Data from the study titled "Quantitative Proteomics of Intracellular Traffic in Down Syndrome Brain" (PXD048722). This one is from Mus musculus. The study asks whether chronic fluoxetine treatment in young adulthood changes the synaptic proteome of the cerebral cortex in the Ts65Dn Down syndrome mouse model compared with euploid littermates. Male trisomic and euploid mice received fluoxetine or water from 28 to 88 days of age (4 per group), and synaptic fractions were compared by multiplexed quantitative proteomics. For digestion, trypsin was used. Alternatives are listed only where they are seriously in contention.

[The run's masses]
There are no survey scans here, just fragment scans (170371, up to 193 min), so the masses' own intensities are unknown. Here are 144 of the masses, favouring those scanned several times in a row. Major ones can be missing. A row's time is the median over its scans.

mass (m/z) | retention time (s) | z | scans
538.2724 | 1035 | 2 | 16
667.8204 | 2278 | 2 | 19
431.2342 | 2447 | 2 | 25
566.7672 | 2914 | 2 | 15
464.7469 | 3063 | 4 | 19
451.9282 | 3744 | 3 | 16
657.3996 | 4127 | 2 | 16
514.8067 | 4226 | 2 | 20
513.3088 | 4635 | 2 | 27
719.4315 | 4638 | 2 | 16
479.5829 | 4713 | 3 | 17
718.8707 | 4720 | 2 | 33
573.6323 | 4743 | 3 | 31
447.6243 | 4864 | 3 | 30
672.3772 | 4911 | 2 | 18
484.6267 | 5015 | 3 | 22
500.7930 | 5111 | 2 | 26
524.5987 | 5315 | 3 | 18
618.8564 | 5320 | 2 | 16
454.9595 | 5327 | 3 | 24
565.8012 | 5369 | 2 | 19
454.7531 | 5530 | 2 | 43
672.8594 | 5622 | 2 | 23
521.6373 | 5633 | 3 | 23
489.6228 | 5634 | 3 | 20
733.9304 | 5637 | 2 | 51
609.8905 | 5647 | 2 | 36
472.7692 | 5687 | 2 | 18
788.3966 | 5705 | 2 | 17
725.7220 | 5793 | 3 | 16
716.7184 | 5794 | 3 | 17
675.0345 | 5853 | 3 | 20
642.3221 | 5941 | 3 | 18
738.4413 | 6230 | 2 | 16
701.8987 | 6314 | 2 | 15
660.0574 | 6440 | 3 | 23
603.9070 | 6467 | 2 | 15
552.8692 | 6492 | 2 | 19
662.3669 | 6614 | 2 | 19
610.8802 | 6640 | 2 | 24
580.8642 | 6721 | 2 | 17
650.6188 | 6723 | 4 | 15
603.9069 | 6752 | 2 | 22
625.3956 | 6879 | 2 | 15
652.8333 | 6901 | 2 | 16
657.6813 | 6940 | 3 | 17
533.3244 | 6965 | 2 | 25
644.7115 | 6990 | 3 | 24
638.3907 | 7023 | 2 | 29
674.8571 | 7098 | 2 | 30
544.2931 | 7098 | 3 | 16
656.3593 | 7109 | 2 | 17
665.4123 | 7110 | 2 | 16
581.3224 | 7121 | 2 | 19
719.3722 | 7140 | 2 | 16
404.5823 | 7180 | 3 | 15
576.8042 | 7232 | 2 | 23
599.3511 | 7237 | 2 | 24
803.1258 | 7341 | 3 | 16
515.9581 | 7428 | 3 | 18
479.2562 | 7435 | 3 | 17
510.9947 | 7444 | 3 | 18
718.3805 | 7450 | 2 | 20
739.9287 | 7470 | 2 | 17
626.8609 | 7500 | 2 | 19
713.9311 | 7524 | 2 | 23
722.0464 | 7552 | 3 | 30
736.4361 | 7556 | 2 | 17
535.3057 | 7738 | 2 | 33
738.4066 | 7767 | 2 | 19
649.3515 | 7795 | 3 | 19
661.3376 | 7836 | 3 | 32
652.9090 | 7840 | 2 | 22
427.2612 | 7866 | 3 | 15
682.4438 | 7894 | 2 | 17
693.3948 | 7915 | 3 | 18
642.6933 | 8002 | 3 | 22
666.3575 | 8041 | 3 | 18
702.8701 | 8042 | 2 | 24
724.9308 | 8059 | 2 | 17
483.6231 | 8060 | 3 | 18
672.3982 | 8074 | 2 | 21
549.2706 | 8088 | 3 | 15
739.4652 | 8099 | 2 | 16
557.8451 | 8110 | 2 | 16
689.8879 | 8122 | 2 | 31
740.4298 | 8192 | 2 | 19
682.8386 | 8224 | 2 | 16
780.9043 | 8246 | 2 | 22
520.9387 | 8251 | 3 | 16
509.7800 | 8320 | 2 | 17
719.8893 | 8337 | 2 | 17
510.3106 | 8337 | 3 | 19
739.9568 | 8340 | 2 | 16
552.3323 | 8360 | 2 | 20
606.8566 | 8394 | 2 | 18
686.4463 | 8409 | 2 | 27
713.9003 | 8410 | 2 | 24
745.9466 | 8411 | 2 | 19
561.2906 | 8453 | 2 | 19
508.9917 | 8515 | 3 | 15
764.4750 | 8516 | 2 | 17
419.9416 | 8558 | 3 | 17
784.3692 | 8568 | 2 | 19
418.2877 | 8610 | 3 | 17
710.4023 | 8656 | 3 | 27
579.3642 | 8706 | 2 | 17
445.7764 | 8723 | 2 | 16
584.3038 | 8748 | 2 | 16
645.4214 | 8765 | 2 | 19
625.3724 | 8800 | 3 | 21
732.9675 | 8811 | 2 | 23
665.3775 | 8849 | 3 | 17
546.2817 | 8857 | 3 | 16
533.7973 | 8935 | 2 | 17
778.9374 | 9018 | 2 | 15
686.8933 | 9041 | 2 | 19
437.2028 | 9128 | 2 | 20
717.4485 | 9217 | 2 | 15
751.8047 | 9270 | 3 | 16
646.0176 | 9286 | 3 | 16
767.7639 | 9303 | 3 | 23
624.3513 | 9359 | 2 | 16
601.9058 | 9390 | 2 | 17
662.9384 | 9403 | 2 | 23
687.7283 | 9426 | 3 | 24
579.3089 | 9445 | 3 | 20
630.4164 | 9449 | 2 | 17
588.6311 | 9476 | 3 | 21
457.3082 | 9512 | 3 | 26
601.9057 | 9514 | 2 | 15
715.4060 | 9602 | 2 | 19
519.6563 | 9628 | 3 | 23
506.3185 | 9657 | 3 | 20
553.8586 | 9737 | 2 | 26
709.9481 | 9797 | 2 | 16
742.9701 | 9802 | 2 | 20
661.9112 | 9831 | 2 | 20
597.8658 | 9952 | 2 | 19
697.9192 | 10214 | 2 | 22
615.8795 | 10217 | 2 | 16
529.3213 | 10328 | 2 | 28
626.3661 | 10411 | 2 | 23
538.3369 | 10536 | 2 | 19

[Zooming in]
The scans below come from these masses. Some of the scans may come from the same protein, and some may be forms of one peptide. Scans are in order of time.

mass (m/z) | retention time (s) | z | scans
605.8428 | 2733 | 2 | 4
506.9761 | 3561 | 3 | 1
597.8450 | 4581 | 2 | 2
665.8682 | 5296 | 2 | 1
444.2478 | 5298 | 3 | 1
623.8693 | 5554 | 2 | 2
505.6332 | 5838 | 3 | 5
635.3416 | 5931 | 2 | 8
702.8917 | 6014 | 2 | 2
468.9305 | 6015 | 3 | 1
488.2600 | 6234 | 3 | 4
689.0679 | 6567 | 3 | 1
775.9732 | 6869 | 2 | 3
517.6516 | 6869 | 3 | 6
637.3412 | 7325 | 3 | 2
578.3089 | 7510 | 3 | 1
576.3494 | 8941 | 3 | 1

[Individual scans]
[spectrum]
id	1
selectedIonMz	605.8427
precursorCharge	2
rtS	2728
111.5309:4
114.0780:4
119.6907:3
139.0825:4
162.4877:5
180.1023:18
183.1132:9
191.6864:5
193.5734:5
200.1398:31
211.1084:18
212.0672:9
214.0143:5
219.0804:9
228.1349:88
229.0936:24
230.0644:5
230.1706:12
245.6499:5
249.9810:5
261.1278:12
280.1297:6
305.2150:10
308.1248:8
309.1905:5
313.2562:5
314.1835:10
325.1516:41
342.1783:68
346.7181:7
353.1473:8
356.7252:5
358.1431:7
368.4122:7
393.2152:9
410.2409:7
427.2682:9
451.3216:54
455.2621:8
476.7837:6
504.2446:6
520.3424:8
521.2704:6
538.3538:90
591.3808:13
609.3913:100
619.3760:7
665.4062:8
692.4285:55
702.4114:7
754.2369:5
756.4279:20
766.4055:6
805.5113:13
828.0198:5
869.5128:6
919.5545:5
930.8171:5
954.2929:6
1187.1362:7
Rank 1: LNNLM(+15.99)ASK(+304.21) (prob. 99%)
Fragment annotation: 200.1398 a2, 211.1084 b2-NH3, 219.0804 int. M(+15.99)A, 228.1349 b2, 229.0936 int. NN, 261.1278 int. LM(+15.99), 305.2150 tag ion, 314.1835 a3, 325.1516 b3-NH3, 342.1783 b3, 427.2682 a4, 451.3216 y1, 455.2621 b4, 520.3424 y2-H2O, 538.3538 y2, 591.3808 y3-H2O, 609.3913 y3, 692.4285 y4-CH4SO, 756.4279 y4, 805.5113 y5-CH4SO, 869.5128 y5, 919.5545 y6-CH4SO

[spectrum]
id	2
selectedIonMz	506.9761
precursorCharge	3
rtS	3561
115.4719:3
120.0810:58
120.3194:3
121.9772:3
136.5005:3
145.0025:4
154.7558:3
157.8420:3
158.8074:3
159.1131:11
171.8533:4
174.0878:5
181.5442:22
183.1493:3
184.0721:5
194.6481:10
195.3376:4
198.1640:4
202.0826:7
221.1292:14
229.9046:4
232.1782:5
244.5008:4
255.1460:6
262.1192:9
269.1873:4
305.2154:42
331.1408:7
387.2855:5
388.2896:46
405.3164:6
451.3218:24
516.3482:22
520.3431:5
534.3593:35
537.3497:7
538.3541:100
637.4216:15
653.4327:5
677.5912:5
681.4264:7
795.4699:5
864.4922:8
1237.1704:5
Rank 1: K(+304.21)TFNSVSK(+304.21) (prob. 85%); else (+304.21)-KTFNSVSK(+304.21) (prob. 10%)
Same sequence; the site is what is uncertain.
Fragment annotation under the best match: 120.0810 Imm-F, 174.0878 int. NS-CO, 184.0721 int. NS-H2O, 202.0826 int. NS, 262.1192 int. FN, 305.2154 tag ion, 405.3164 a1, 451.3218 y1, 516.3482 b2-H2O, 520.3431 y2-H2O, 534.3593 b2, 538.3541 y2, 637.4216 y3, 653.4327 a3, 681.4264 b3, 795.4699 b4, 864.4922 b5-H2O

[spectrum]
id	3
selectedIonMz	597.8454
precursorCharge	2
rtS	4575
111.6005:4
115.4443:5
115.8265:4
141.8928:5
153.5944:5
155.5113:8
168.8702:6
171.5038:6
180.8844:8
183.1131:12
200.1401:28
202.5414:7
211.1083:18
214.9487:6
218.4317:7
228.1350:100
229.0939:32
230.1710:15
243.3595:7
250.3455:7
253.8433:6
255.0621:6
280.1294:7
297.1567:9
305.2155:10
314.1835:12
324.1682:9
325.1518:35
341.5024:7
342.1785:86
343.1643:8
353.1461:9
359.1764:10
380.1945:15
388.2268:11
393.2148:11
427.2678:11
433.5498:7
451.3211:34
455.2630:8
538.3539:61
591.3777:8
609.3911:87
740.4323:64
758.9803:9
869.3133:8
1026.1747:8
Against scan 1, this peptide measures about 15.99 Da lighter. Recurring here: that scan's b2, b3, b4, y1, y2 and y3. Moved by the same mass: scan 1's y4 to 740.4323.
Rank 1: LNNLMASK(+304.21) (prob. 99%)
Fragment annotation: 200.1401 a2, 211.1083 b2-NH3, 228.1350 b2, 229.0939 int. NN, 305.2155 tag ion, 314.1835 a3, 324.1682 b3-H2O, 325.1518 b3-NH3, 342.1785 b3, 359.1764 int. NLM, 427.2678 a4, 451.3211 y1, 455.2630 b4, 538.3539 y2, 591.3777 y3-H2O, 609.3911 y3, 740.4323 y4

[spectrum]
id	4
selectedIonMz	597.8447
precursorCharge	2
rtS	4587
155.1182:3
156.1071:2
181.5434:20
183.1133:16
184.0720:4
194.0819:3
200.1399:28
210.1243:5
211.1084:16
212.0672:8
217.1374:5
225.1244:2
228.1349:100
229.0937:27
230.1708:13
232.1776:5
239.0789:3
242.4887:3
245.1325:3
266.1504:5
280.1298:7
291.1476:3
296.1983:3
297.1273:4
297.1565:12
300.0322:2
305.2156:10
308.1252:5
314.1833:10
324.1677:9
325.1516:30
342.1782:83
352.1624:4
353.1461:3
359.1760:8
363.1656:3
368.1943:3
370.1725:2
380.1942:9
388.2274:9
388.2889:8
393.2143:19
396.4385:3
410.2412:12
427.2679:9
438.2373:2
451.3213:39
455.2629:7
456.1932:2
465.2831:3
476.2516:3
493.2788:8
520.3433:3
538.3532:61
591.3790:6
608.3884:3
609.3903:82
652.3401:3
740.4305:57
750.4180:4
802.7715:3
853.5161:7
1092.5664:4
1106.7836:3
Same precursor as scan 3 and at about the same time. Recurring here: that scan's b2, b3, b4, y1, y2, y3 and y4.
Rank 1: LNNLMASK(+304.21) (prob. 99%)
Fragment annotation: 200.1399 a2, 210.1243 b2-H2O, 211.1084 b2-NH3, 217.1374 int. LM-CO, 228.1349 b2, 229.0937 int. NN, 245.1325 int. LM, 305.2156 tag ion, 314.1833 a3, 324.1677 b3-H2O, 325.1516 b3-NH3, 342.1782 b3, 359.1760 int. NLM, 427.2679 a4, 438.2373 b4-NH3, 451.3213 y1, 455.2629 b4, 520.3433 y2-H2O, 538.3532 y2, 591.3790 y3-H2O, 609.3903 y3, 740.4305 y4, 853.5161 y5

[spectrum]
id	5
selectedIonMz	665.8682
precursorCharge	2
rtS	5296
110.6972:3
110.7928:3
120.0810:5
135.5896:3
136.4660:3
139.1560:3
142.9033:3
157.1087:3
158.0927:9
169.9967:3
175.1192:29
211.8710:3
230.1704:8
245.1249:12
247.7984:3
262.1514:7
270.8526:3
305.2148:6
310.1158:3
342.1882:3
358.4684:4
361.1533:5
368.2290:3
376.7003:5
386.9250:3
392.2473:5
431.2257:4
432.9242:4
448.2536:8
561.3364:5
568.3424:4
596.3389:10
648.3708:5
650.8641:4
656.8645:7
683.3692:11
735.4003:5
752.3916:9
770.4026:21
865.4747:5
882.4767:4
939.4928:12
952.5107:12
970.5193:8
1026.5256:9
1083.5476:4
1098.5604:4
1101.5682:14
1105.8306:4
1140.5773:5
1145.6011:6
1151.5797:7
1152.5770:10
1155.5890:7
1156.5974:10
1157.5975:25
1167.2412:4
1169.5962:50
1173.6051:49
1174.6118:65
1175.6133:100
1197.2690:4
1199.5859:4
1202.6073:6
Rank 1: (+304.21)-SGFSSISVSR (prob. 99%)
Fragment annotation: 120.0810 Imm-F, 157.1087 y1-H2O, 158.0927 y1-NH3, 175.1192 y1, 245.1249 y2-NH3, 262.1514 y2, 305.2148 tag ion, 392.2473 b1, 431.2257 y4-NH3, 448.2536 y4, 561.3364 y5, 568.3424 a3, 596.3389 b3, 648.3708 y6, 656.8645 precursor-H2O^2+, 683.3692 b4, 735.4003 y7, 752.3916 b5-H2O, 770.4026 b5, 865.4747 b6-H2O, 882.4767 y8, 939.4928 y9, 952.5107 b7-H2O, 970.5193 b7

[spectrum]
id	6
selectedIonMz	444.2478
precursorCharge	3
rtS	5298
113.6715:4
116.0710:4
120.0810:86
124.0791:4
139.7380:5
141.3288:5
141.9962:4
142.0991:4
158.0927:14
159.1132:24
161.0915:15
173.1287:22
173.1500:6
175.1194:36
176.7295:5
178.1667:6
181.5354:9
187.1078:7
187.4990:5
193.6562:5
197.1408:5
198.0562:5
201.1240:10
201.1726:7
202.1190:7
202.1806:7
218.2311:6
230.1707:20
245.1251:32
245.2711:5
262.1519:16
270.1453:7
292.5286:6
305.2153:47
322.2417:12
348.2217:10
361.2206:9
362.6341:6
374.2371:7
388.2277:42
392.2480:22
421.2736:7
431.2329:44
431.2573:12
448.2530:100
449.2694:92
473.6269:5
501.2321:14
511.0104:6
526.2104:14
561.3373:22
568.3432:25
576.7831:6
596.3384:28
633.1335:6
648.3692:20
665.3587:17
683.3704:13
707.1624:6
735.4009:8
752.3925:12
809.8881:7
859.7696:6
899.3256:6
The same neutral mass as scan 5, in a different charge state and at about the same time. Recurring here: scan 5's b3, b4, y1, y2, y4, y5, y6 and y7.
Rank 1: (+304.21)-SGFSSISVSR (prob. 99%)
Fragment annotation: 120.0810 Imm-F, 158.0927 y1-NH3, 159.1132 int. SV-CO, 173.1287 int. SI-CO, 175.1194 y1, 187.1078 int. SV, 201.1240 int. SI, 245.1251 y2-NH3, 262.1519 y2, 305.2153 tag ion, 361.2206 y3, 392.2480 b1, 421.2736 a2, 431.2573 b2-H2O, 448.2530 y4, 449.2694 b2, 561.3373 y5, 568.3432 a3, 596.3384 b3, 648.3692 y6, 665.3587 b4-H2O, 683.3704 b4, 735.4009 y7, 752.3925 b5-H2O

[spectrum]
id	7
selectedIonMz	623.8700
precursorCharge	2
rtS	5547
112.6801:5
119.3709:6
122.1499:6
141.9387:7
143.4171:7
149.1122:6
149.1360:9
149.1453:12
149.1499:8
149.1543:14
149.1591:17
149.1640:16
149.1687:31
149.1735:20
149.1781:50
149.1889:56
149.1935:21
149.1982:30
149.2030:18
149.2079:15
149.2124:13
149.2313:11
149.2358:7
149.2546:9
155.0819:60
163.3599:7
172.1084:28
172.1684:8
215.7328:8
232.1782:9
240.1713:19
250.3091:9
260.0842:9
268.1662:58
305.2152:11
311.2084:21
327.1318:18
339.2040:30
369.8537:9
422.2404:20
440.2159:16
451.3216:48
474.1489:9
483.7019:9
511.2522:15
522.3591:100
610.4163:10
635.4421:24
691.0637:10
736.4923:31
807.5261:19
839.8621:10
Rank 1: GDPGLATIAK(+304.21) (prob. 98%)
Fragment annotation: 268.1662 int. PGL, 305.2152 tag ion, 327.1318 b4, 339.2040 int. PGLA, 440.2159 b5, 451.3216 y1, 511.2522 b6, 522.3591 y2, 635.4421 y3, 736.4923 y4, 807.5261 y5

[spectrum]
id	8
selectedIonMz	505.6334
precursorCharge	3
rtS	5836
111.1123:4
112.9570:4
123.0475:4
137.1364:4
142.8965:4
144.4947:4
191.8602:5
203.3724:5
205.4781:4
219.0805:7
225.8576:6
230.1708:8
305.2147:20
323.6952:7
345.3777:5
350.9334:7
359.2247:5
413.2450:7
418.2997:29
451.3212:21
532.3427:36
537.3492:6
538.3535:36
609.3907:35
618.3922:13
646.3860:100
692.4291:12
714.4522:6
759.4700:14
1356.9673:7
Compared with scan 1, the neutral mass is about 304.21 Da heavier. Shared peaks include scan 1's y1, y2 and y3. Moved by the same mass: that scan's b2 to 532.3427, b3 to 646.3860, b4 to 759.4700.
Rank 1: (+304.21)-LNNLM(+15.99)ASK(+304.21) (prob. 99%)
Fragment annotation: 219.0805 int. M(+15.99)A, 305.2147 tag ion, 418.2997 b1, 451.3212 y1, 532.3427 b2, 538.3535 y2, 609.3907 y3, 618.3922 a3, 646.3860 b3, 692.4291 y4-CH4SO, 759.4700 b4

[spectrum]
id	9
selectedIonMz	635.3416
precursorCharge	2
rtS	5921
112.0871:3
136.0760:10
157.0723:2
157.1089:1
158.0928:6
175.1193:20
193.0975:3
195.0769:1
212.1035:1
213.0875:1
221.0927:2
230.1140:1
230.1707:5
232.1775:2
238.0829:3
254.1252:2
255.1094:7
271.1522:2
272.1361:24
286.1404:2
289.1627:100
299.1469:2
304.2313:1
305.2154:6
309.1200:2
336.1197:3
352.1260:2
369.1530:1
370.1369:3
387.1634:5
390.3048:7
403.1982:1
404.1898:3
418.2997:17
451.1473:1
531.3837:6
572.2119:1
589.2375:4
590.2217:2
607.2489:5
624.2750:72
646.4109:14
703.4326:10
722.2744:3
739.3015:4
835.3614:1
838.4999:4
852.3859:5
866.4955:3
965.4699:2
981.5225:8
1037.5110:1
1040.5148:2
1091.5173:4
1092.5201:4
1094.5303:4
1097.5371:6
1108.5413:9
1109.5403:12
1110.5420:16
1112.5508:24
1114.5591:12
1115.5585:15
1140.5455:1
Rank 1: (+304.21)-LLDGYDNR (prob. 99%)
Fragment annotation: 112.0871 Imm-R-NH3, 136.0760 Imm-Y, 157.1089 y1-H2O, 158.0928 y1-NH3, 175.1193 y1, 193.0975 int. GY-CO, 221.0927 int. GY, 271.1522 y2-H2O, 272.1361 y2-NH3, 286.1404 int. LDG, 289.1627 y2, 305.2154 tag ion, 336.1197 int. DGY, 387.1634 y3-NH3, 390.3048 a1, 404.1898 y3, 418.2997 b1, 451.1473 int. DGYD, 531.3837 b2, 607.2489 y5-NH3, 624.2750 y5, 646.4109 b3, 703.4326 b4, 722.2744 y6-NH3, 739.3015 y6, 835.3614 y7-NH3, 838.4999 a5, 852.3859 y7, 866.4955 b5, 981.5225 b6

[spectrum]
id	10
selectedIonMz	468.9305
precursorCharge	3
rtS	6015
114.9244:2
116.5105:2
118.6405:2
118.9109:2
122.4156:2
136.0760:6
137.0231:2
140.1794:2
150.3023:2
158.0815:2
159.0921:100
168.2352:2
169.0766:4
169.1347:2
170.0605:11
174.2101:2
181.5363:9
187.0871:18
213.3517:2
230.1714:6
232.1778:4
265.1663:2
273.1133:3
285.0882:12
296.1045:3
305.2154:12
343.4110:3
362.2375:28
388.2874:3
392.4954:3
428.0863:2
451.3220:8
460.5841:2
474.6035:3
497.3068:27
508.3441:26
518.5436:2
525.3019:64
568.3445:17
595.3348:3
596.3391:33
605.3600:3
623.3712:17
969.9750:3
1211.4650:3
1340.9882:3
Rank 1: (+304.21)-GYAWDGK(+304.21) (prob. 98%)
Fragment annotation: 136.0760 Imm-Y, 159.0921 Imm-W, 305.2154 tag ion, 362.2375 b1, 451.3220 y1, 497.3068 a2, 508.3441 y2, 525.3019 b2, 568.3445 a3, 596.3391 b3, 605.3600 y3-H2O, 623.3712 y3

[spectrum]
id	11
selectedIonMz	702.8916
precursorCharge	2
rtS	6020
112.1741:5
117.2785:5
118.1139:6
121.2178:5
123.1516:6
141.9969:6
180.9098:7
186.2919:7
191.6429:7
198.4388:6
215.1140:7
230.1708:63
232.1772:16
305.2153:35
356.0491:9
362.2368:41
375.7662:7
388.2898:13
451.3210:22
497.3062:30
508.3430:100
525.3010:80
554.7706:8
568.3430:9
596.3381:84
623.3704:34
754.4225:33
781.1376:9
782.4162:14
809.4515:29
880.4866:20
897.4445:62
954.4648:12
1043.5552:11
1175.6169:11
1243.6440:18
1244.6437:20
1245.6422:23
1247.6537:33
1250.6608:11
Same neutral mass as scan 10, in a different charge state and at about the same time. Recurring here: that scan's b1, b2, b3, y1, y2 and y3.
Rank 1: (+304.21)-GYAWDGK(+304.21) (prob. 99%)
Fragment annotation: 305.2153 tag ion, 362.2368 b1, 451.3210 y1, 497.3062 a2, 508.3430 y2, 525.3010 b2, 568.3430 a3, 596.3381 b3, 623.3704 y3, 754.4225 a4, 782.4162 b4, 809.4515 y4, 880.4866 y5, 897.4445 b5, 954.4648 b6, 1043.5552 y6

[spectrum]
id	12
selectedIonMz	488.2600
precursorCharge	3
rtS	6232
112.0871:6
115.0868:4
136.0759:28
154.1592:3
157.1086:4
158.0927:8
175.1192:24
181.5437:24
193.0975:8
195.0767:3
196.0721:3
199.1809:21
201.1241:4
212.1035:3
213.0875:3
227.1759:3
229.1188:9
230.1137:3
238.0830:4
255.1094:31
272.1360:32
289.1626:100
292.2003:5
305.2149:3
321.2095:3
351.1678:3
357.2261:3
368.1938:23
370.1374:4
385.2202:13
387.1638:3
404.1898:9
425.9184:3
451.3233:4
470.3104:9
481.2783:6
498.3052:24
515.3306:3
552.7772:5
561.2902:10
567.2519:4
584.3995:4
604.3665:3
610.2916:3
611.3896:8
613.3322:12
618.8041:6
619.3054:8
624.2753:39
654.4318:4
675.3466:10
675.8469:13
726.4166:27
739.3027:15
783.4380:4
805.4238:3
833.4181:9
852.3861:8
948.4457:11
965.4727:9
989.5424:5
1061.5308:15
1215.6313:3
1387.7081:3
Against scan 9, this peptide measures about 193.09 Da heavier. Shared peaks include scan 9's y1, y2, y3, y5, y6 and y7. Moved by the same mass: that scan's b1 to 611.3896 (b5 here).
Rank 1: ILDRLLDGYDNR (prob. 99%)
Fragment annotation: 112.0871 Imm-R-NH3, 136.0759 Imm-Y, 157.1086 y1-H2O, 158.0927 y1-NH3, 175.1192 y1, 199.1809 a2, 201.1241 int. LD-CO, 227.1759 b2, 229.1188 int. LD, 272.1360 y2-NH3, 289.1626 y2, 385.2202 int. LDR, 387.1638 y3-NH3, 404.1898 y3, 470.3104 a4, 481.2783 b4-NH3, 498.3052 b4, 552.7772 y9-NH3^2+, 561.2902 y9^2+, 567.2519 y4, 610.2916 y10-NH3^2+, 611.3896 b5, 618.8041 y10^2+, 619.3054 y10^2+ M+1, 624.2753 y5, 675.3466 y11^2+, 675.8469 y11^2+ M+1, 739.3027 y6, 852.3861 y7, 948.4457 y8-NH3, 965.4727 y8

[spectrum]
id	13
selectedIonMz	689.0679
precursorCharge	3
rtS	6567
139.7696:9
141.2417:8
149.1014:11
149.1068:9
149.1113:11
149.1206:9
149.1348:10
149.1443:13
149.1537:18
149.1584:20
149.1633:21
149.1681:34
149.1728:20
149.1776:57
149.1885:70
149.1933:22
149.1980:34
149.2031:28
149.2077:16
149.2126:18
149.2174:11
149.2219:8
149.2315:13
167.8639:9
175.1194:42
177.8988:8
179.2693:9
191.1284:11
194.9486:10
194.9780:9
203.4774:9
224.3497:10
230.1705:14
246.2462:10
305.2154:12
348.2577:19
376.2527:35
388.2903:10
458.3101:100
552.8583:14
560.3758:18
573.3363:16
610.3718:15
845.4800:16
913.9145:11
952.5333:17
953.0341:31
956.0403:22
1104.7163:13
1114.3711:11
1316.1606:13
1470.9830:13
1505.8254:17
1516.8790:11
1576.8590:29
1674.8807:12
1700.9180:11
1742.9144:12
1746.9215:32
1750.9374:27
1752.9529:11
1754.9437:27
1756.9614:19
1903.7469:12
Rank 1: (+304.21)-AIAGNDDVK(+304.21)DAIVR (prob. 99%)
Fragment annotation: 175.1194 y1, 305.2154 tag ion, 348.2577 a1, 376.2527 b1, 458.3101 y4, 552.8583 y7^2+, 560.3758 b3, 573.3363 y5, 610.3718 y8^2+, 845.4800 y13^2+, 1104.7163 y7, 1505.8254 y11, 1576.8590 y12

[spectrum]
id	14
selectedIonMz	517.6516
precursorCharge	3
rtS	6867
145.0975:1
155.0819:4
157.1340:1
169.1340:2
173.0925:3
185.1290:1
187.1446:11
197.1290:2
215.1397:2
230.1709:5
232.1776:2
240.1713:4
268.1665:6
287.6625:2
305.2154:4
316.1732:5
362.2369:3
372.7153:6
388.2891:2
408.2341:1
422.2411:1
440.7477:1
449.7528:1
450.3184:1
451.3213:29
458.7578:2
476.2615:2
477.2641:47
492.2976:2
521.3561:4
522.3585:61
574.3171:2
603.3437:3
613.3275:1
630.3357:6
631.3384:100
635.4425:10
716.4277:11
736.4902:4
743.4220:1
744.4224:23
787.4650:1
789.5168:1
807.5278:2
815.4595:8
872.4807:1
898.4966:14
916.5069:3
Compared with scan 7, this peptide measures about 304.21 Da heavier. Shared peaks include scan 7's y1, y2, y3, y4 and y5. Shifted by that mass: that scan's b4 to 631.3384, b5 to 744.4224, b6 to 815.4595.
Rank 1: (+304.21)-GDPGLATIAK(+304.21) (prob. 99%)
Fragment annotation: 145.0975 int. AT-CO, 155.0819 int. PG, 157.1340 int. LA-CO, 173.0925 int. AT, 185.1290 int. LA, 187.1446 int. TI-CO, 197.1290 int. TI-H2O, 215.1397 int. TI, 268.1665 int. PGL, 305.2154 tag ion, 362.2369 b1, 451.3213 y1, 477.2641 b2, 522.3585 y2, 574.3171 b3, 603.3437 a4, 613.3275 b4-H2O, 631.3384 b4, 635.4425 y3, 716.4277 a5, 736.4902 y4, 744.4224 b5, 787.4650 a6, 789.5168 y5-H2O, 807.5278 y5, 815.4595 b6, 898.4966 b7-H2O, 916.5069 b7

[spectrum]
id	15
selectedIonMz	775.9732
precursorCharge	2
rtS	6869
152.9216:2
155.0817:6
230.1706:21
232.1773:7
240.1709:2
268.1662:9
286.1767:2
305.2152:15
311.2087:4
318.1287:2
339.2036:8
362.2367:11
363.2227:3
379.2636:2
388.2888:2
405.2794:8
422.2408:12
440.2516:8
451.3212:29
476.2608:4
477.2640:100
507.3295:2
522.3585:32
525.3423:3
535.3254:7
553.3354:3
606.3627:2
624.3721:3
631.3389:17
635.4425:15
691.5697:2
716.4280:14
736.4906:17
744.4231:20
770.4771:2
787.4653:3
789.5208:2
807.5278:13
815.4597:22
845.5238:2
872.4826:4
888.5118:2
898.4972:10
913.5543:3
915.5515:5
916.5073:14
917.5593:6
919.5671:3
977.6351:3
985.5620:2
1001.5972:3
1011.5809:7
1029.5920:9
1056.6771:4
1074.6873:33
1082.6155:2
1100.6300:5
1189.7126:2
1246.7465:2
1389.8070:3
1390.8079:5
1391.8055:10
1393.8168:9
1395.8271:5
The same neutral mass as scan 14, at another charge and at about the same time. Recurring here: scan 14's b5, b6, b7, y1, y2, y3, y4 and y5.
Rank 1: (+304.21)-GDPGLATIAK(+304.21) (prob. 99%)
Fragment annotation: 155.0817 int. PG, 268.1662 int. PGL, 286.1767 int. LAT, 305.2152 tag ion, 339.2036 int. PGLA, 362.2367 b1, 440.2516 int. PGLAT, 451.3212 y1, 477.2640 b2, 522.3585 y2, 553.3354 int. PGLATI, 631.3389 b4, 635.4425 y3, 716.4280 a5, 736.4906 y4, 744.4231 b5, 787.4653 a6, 789.5208 y5-H2O, 807.5278 y5, 815.4597 b6, 888.5118 a7, 898.4972 b7-H2O, 916.5073 b7, 977.6351 y7, 1001.5972 a8, 1011.5809 b8-H2O, 1029.5920 b8, 1056.6771 y8-H2O, 1074.6873 y8, 1082.6155 b9-H2O, 1100.6300 b9, 1189.7126 y9

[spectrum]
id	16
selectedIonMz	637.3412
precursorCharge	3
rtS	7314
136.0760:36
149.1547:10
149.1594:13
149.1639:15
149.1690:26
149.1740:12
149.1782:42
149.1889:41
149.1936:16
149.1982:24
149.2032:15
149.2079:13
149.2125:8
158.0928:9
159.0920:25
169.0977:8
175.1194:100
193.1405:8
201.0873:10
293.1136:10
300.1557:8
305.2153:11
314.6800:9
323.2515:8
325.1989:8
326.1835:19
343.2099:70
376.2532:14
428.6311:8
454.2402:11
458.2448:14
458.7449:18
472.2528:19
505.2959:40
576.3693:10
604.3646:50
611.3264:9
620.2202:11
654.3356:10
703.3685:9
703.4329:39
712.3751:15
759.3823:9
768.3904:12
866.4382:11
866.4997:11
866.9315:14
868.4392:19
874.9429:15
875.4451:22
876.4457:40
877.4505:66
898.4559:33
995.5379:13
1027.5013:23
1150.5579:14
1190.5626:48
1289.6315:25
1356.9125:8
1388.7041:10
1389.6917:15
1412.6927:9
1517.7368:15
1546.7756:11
Rank 1: (+304.21)-AEVVYEWTREPAR (prob. 99%)
Fragment annotation: 136.0760 Imm-Y, 158.0928 y1-NH3, 159.0920 Imm-W, 169.0977 int. PA, 175.1194 y1, 293.1136 int. YE, 305.2153 tag ion, 314.6800 y5^2+, 325.1989 y3-H2O, 326.1835 y3-NH3, 343.2099 y3, 376.2532 b1, 454.2402 y4-H2O, 458.2448 y7^2+, 472.2528 y4, 505.2959 b2, 576.3693 a3, 604.3646 b3, 611.3264 y5-NH3, 703.3685 y11^2+, 703.4329 b4, 712.3751 y6-NH3, 759.3823 y12-NH3^2+, 866.4997 b5, 898.4559 y7-NH3, 995.5379 b6, 1027.5013 y8-NH3, 1190.5626 y9-NH3, 1289.6315 y10-NH3, 1388.7041 y11-NH3, 1517.7368 y12-NH3

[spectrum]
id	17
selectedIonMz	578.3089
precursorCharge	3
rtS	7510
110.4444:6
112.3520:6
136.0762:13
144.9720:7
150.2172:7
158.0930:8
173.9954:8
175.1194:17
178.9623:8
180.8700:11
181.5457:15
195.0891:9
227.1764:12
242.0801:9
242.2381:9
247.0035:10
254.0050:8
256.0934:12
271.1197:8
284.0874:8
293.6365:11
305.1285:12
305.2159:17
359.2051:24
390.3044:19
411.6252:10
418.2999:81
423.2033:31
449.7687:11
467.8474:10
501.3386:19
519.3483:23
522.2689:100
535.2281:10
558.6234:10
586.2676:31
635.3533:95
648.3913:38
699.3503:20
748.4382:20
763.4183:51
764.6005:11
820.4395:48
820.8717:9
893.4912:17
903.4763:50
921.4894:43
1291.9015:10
Rank 1: (+304.21)-ITEDGTLLYTM(+15.99)R (prob. 99%)
Fragment annotation: 136.0762 Imm-Y, 158.0930 y1-NH3, 175.1194 y1, 227.1764 int. LL, 293.6365 y4^2+, 305.1285 y2-NH3, 305.2159 tag ion, 359.2051 y3-CH4SO, 390.3044 a1, 418.2999 b1, 423.2033 y3, 501.3386 b2-H2O, 519.3483 b2, 522.2689 y4-CH4SO, 586.2676 y4, 635.3533 y5-CH4SO, 648.3913 b3, 699.3503 y5, 748.4382 y6-CH4SO, 763.4183 b4, 820.4395 b5, 893.4912 a6, 903.4763 b6-H2O, 921.4894 b6

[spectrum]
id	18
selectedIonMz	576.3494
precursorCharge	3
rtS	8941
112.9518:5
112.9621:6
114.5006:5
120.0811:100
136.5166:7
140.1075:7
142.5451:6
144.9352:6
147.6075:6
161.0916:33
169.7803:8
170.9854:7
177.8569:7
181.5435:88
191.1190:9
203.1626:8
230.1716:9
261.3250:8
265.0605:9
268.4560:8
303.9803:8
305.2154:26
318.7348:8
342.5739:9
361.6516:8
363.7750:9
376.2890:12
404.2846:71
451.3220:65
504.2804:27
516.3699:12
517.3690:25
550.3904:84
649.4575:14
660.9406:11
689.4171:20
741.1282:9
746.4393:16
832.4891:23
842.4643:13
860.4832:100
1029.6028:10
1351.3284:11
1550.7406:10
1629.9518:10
Rank 1: (+304.21)-VIGDGNFAVVK(+304.21) (prob. 99%)
Fragment annotation: 120.0811 Imm-F, 305.2154 tag ion, 376.2890 a1, 404.2846 b1, 451.3220 y1, 517.3690 b2, 550.3904 y2, 649.4575 y3, 689.4171 b4, 746.4393 b5, 832.4891 a6, 842.4643 b6-H2O, 860.4832 b6

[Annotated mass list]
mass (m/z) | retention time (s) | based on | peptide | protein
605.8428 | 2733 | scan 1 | LNNLM(+15.99)ASK(+304.21) | Gabra1 (or a close relative)
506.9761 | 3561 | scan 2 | K(+304.21)TFNSVSK(+304.21) (site uncertain) | Gabra1 (or a close relative)
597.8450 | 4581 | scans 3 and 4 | LNNLMASK(+304.21) | Gabra1 (or a close relative)
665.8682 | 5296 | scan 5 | (+304.21)-SGFSSISVSR | -
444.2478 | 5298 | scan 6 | (+304.21)-SGFSSISVSR | -
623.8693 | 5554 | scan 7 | GDPGLATIAK(+304.21) | Gabra1
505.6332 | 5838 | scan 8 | (+304.21)-LNNLM(+15.99)ASK(+304.21) | Gabra1 (or a close relative)
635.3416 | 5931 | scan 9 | (+304.21)-LLDGYDNR | Gabra1 (or a close relative)
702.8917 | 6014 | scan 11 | (+304.21)-GYAWDGK(+304.21) | Gabra1
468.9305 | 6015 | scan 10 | (+304.21)-GYAWDGK(+304.21) | Gabra1
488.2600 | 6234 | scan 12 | ILDRLLDGYDNR | Gabra1 (or a close relative)
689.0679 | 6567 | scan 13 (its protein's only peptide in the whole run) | (+304.21)-AIAGNDDVK(+304.21)DAIVR | Armc6 (rests on one peptide)
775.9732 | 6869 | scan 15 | (+304.21)-GDPGLATIAK(+304.21) | Gabra1
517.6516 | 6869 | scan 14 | (+304.21)-GDPGLATIAK(+304.21) | Gabra1
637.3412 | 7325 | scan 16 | (+304.21)-AEVVYEWTREPAR | Gabra1
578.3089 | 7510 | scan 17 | (+304.21)-ITEDGTLLYTM(+15.99)R | Gabra1
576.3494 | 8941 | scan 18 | (+304.21)-VIGDGNFAVVK(+304.21) | Dclk2

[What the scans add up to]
- Scans 1, 2, 3, 4, 7, 8, 9, 10, 11, 12, 14, 15, 16 and 17: 8 peptides of Gamma-aminobutyric acid receptor subunit alpha-1 (Gabra1, P62812). These scans cover residues 44-55, 112-119, 147-158, 191-203, 340-346, 381-390 and 410-417 of its 455 residues. 4 of the peptides could also come from a close relative.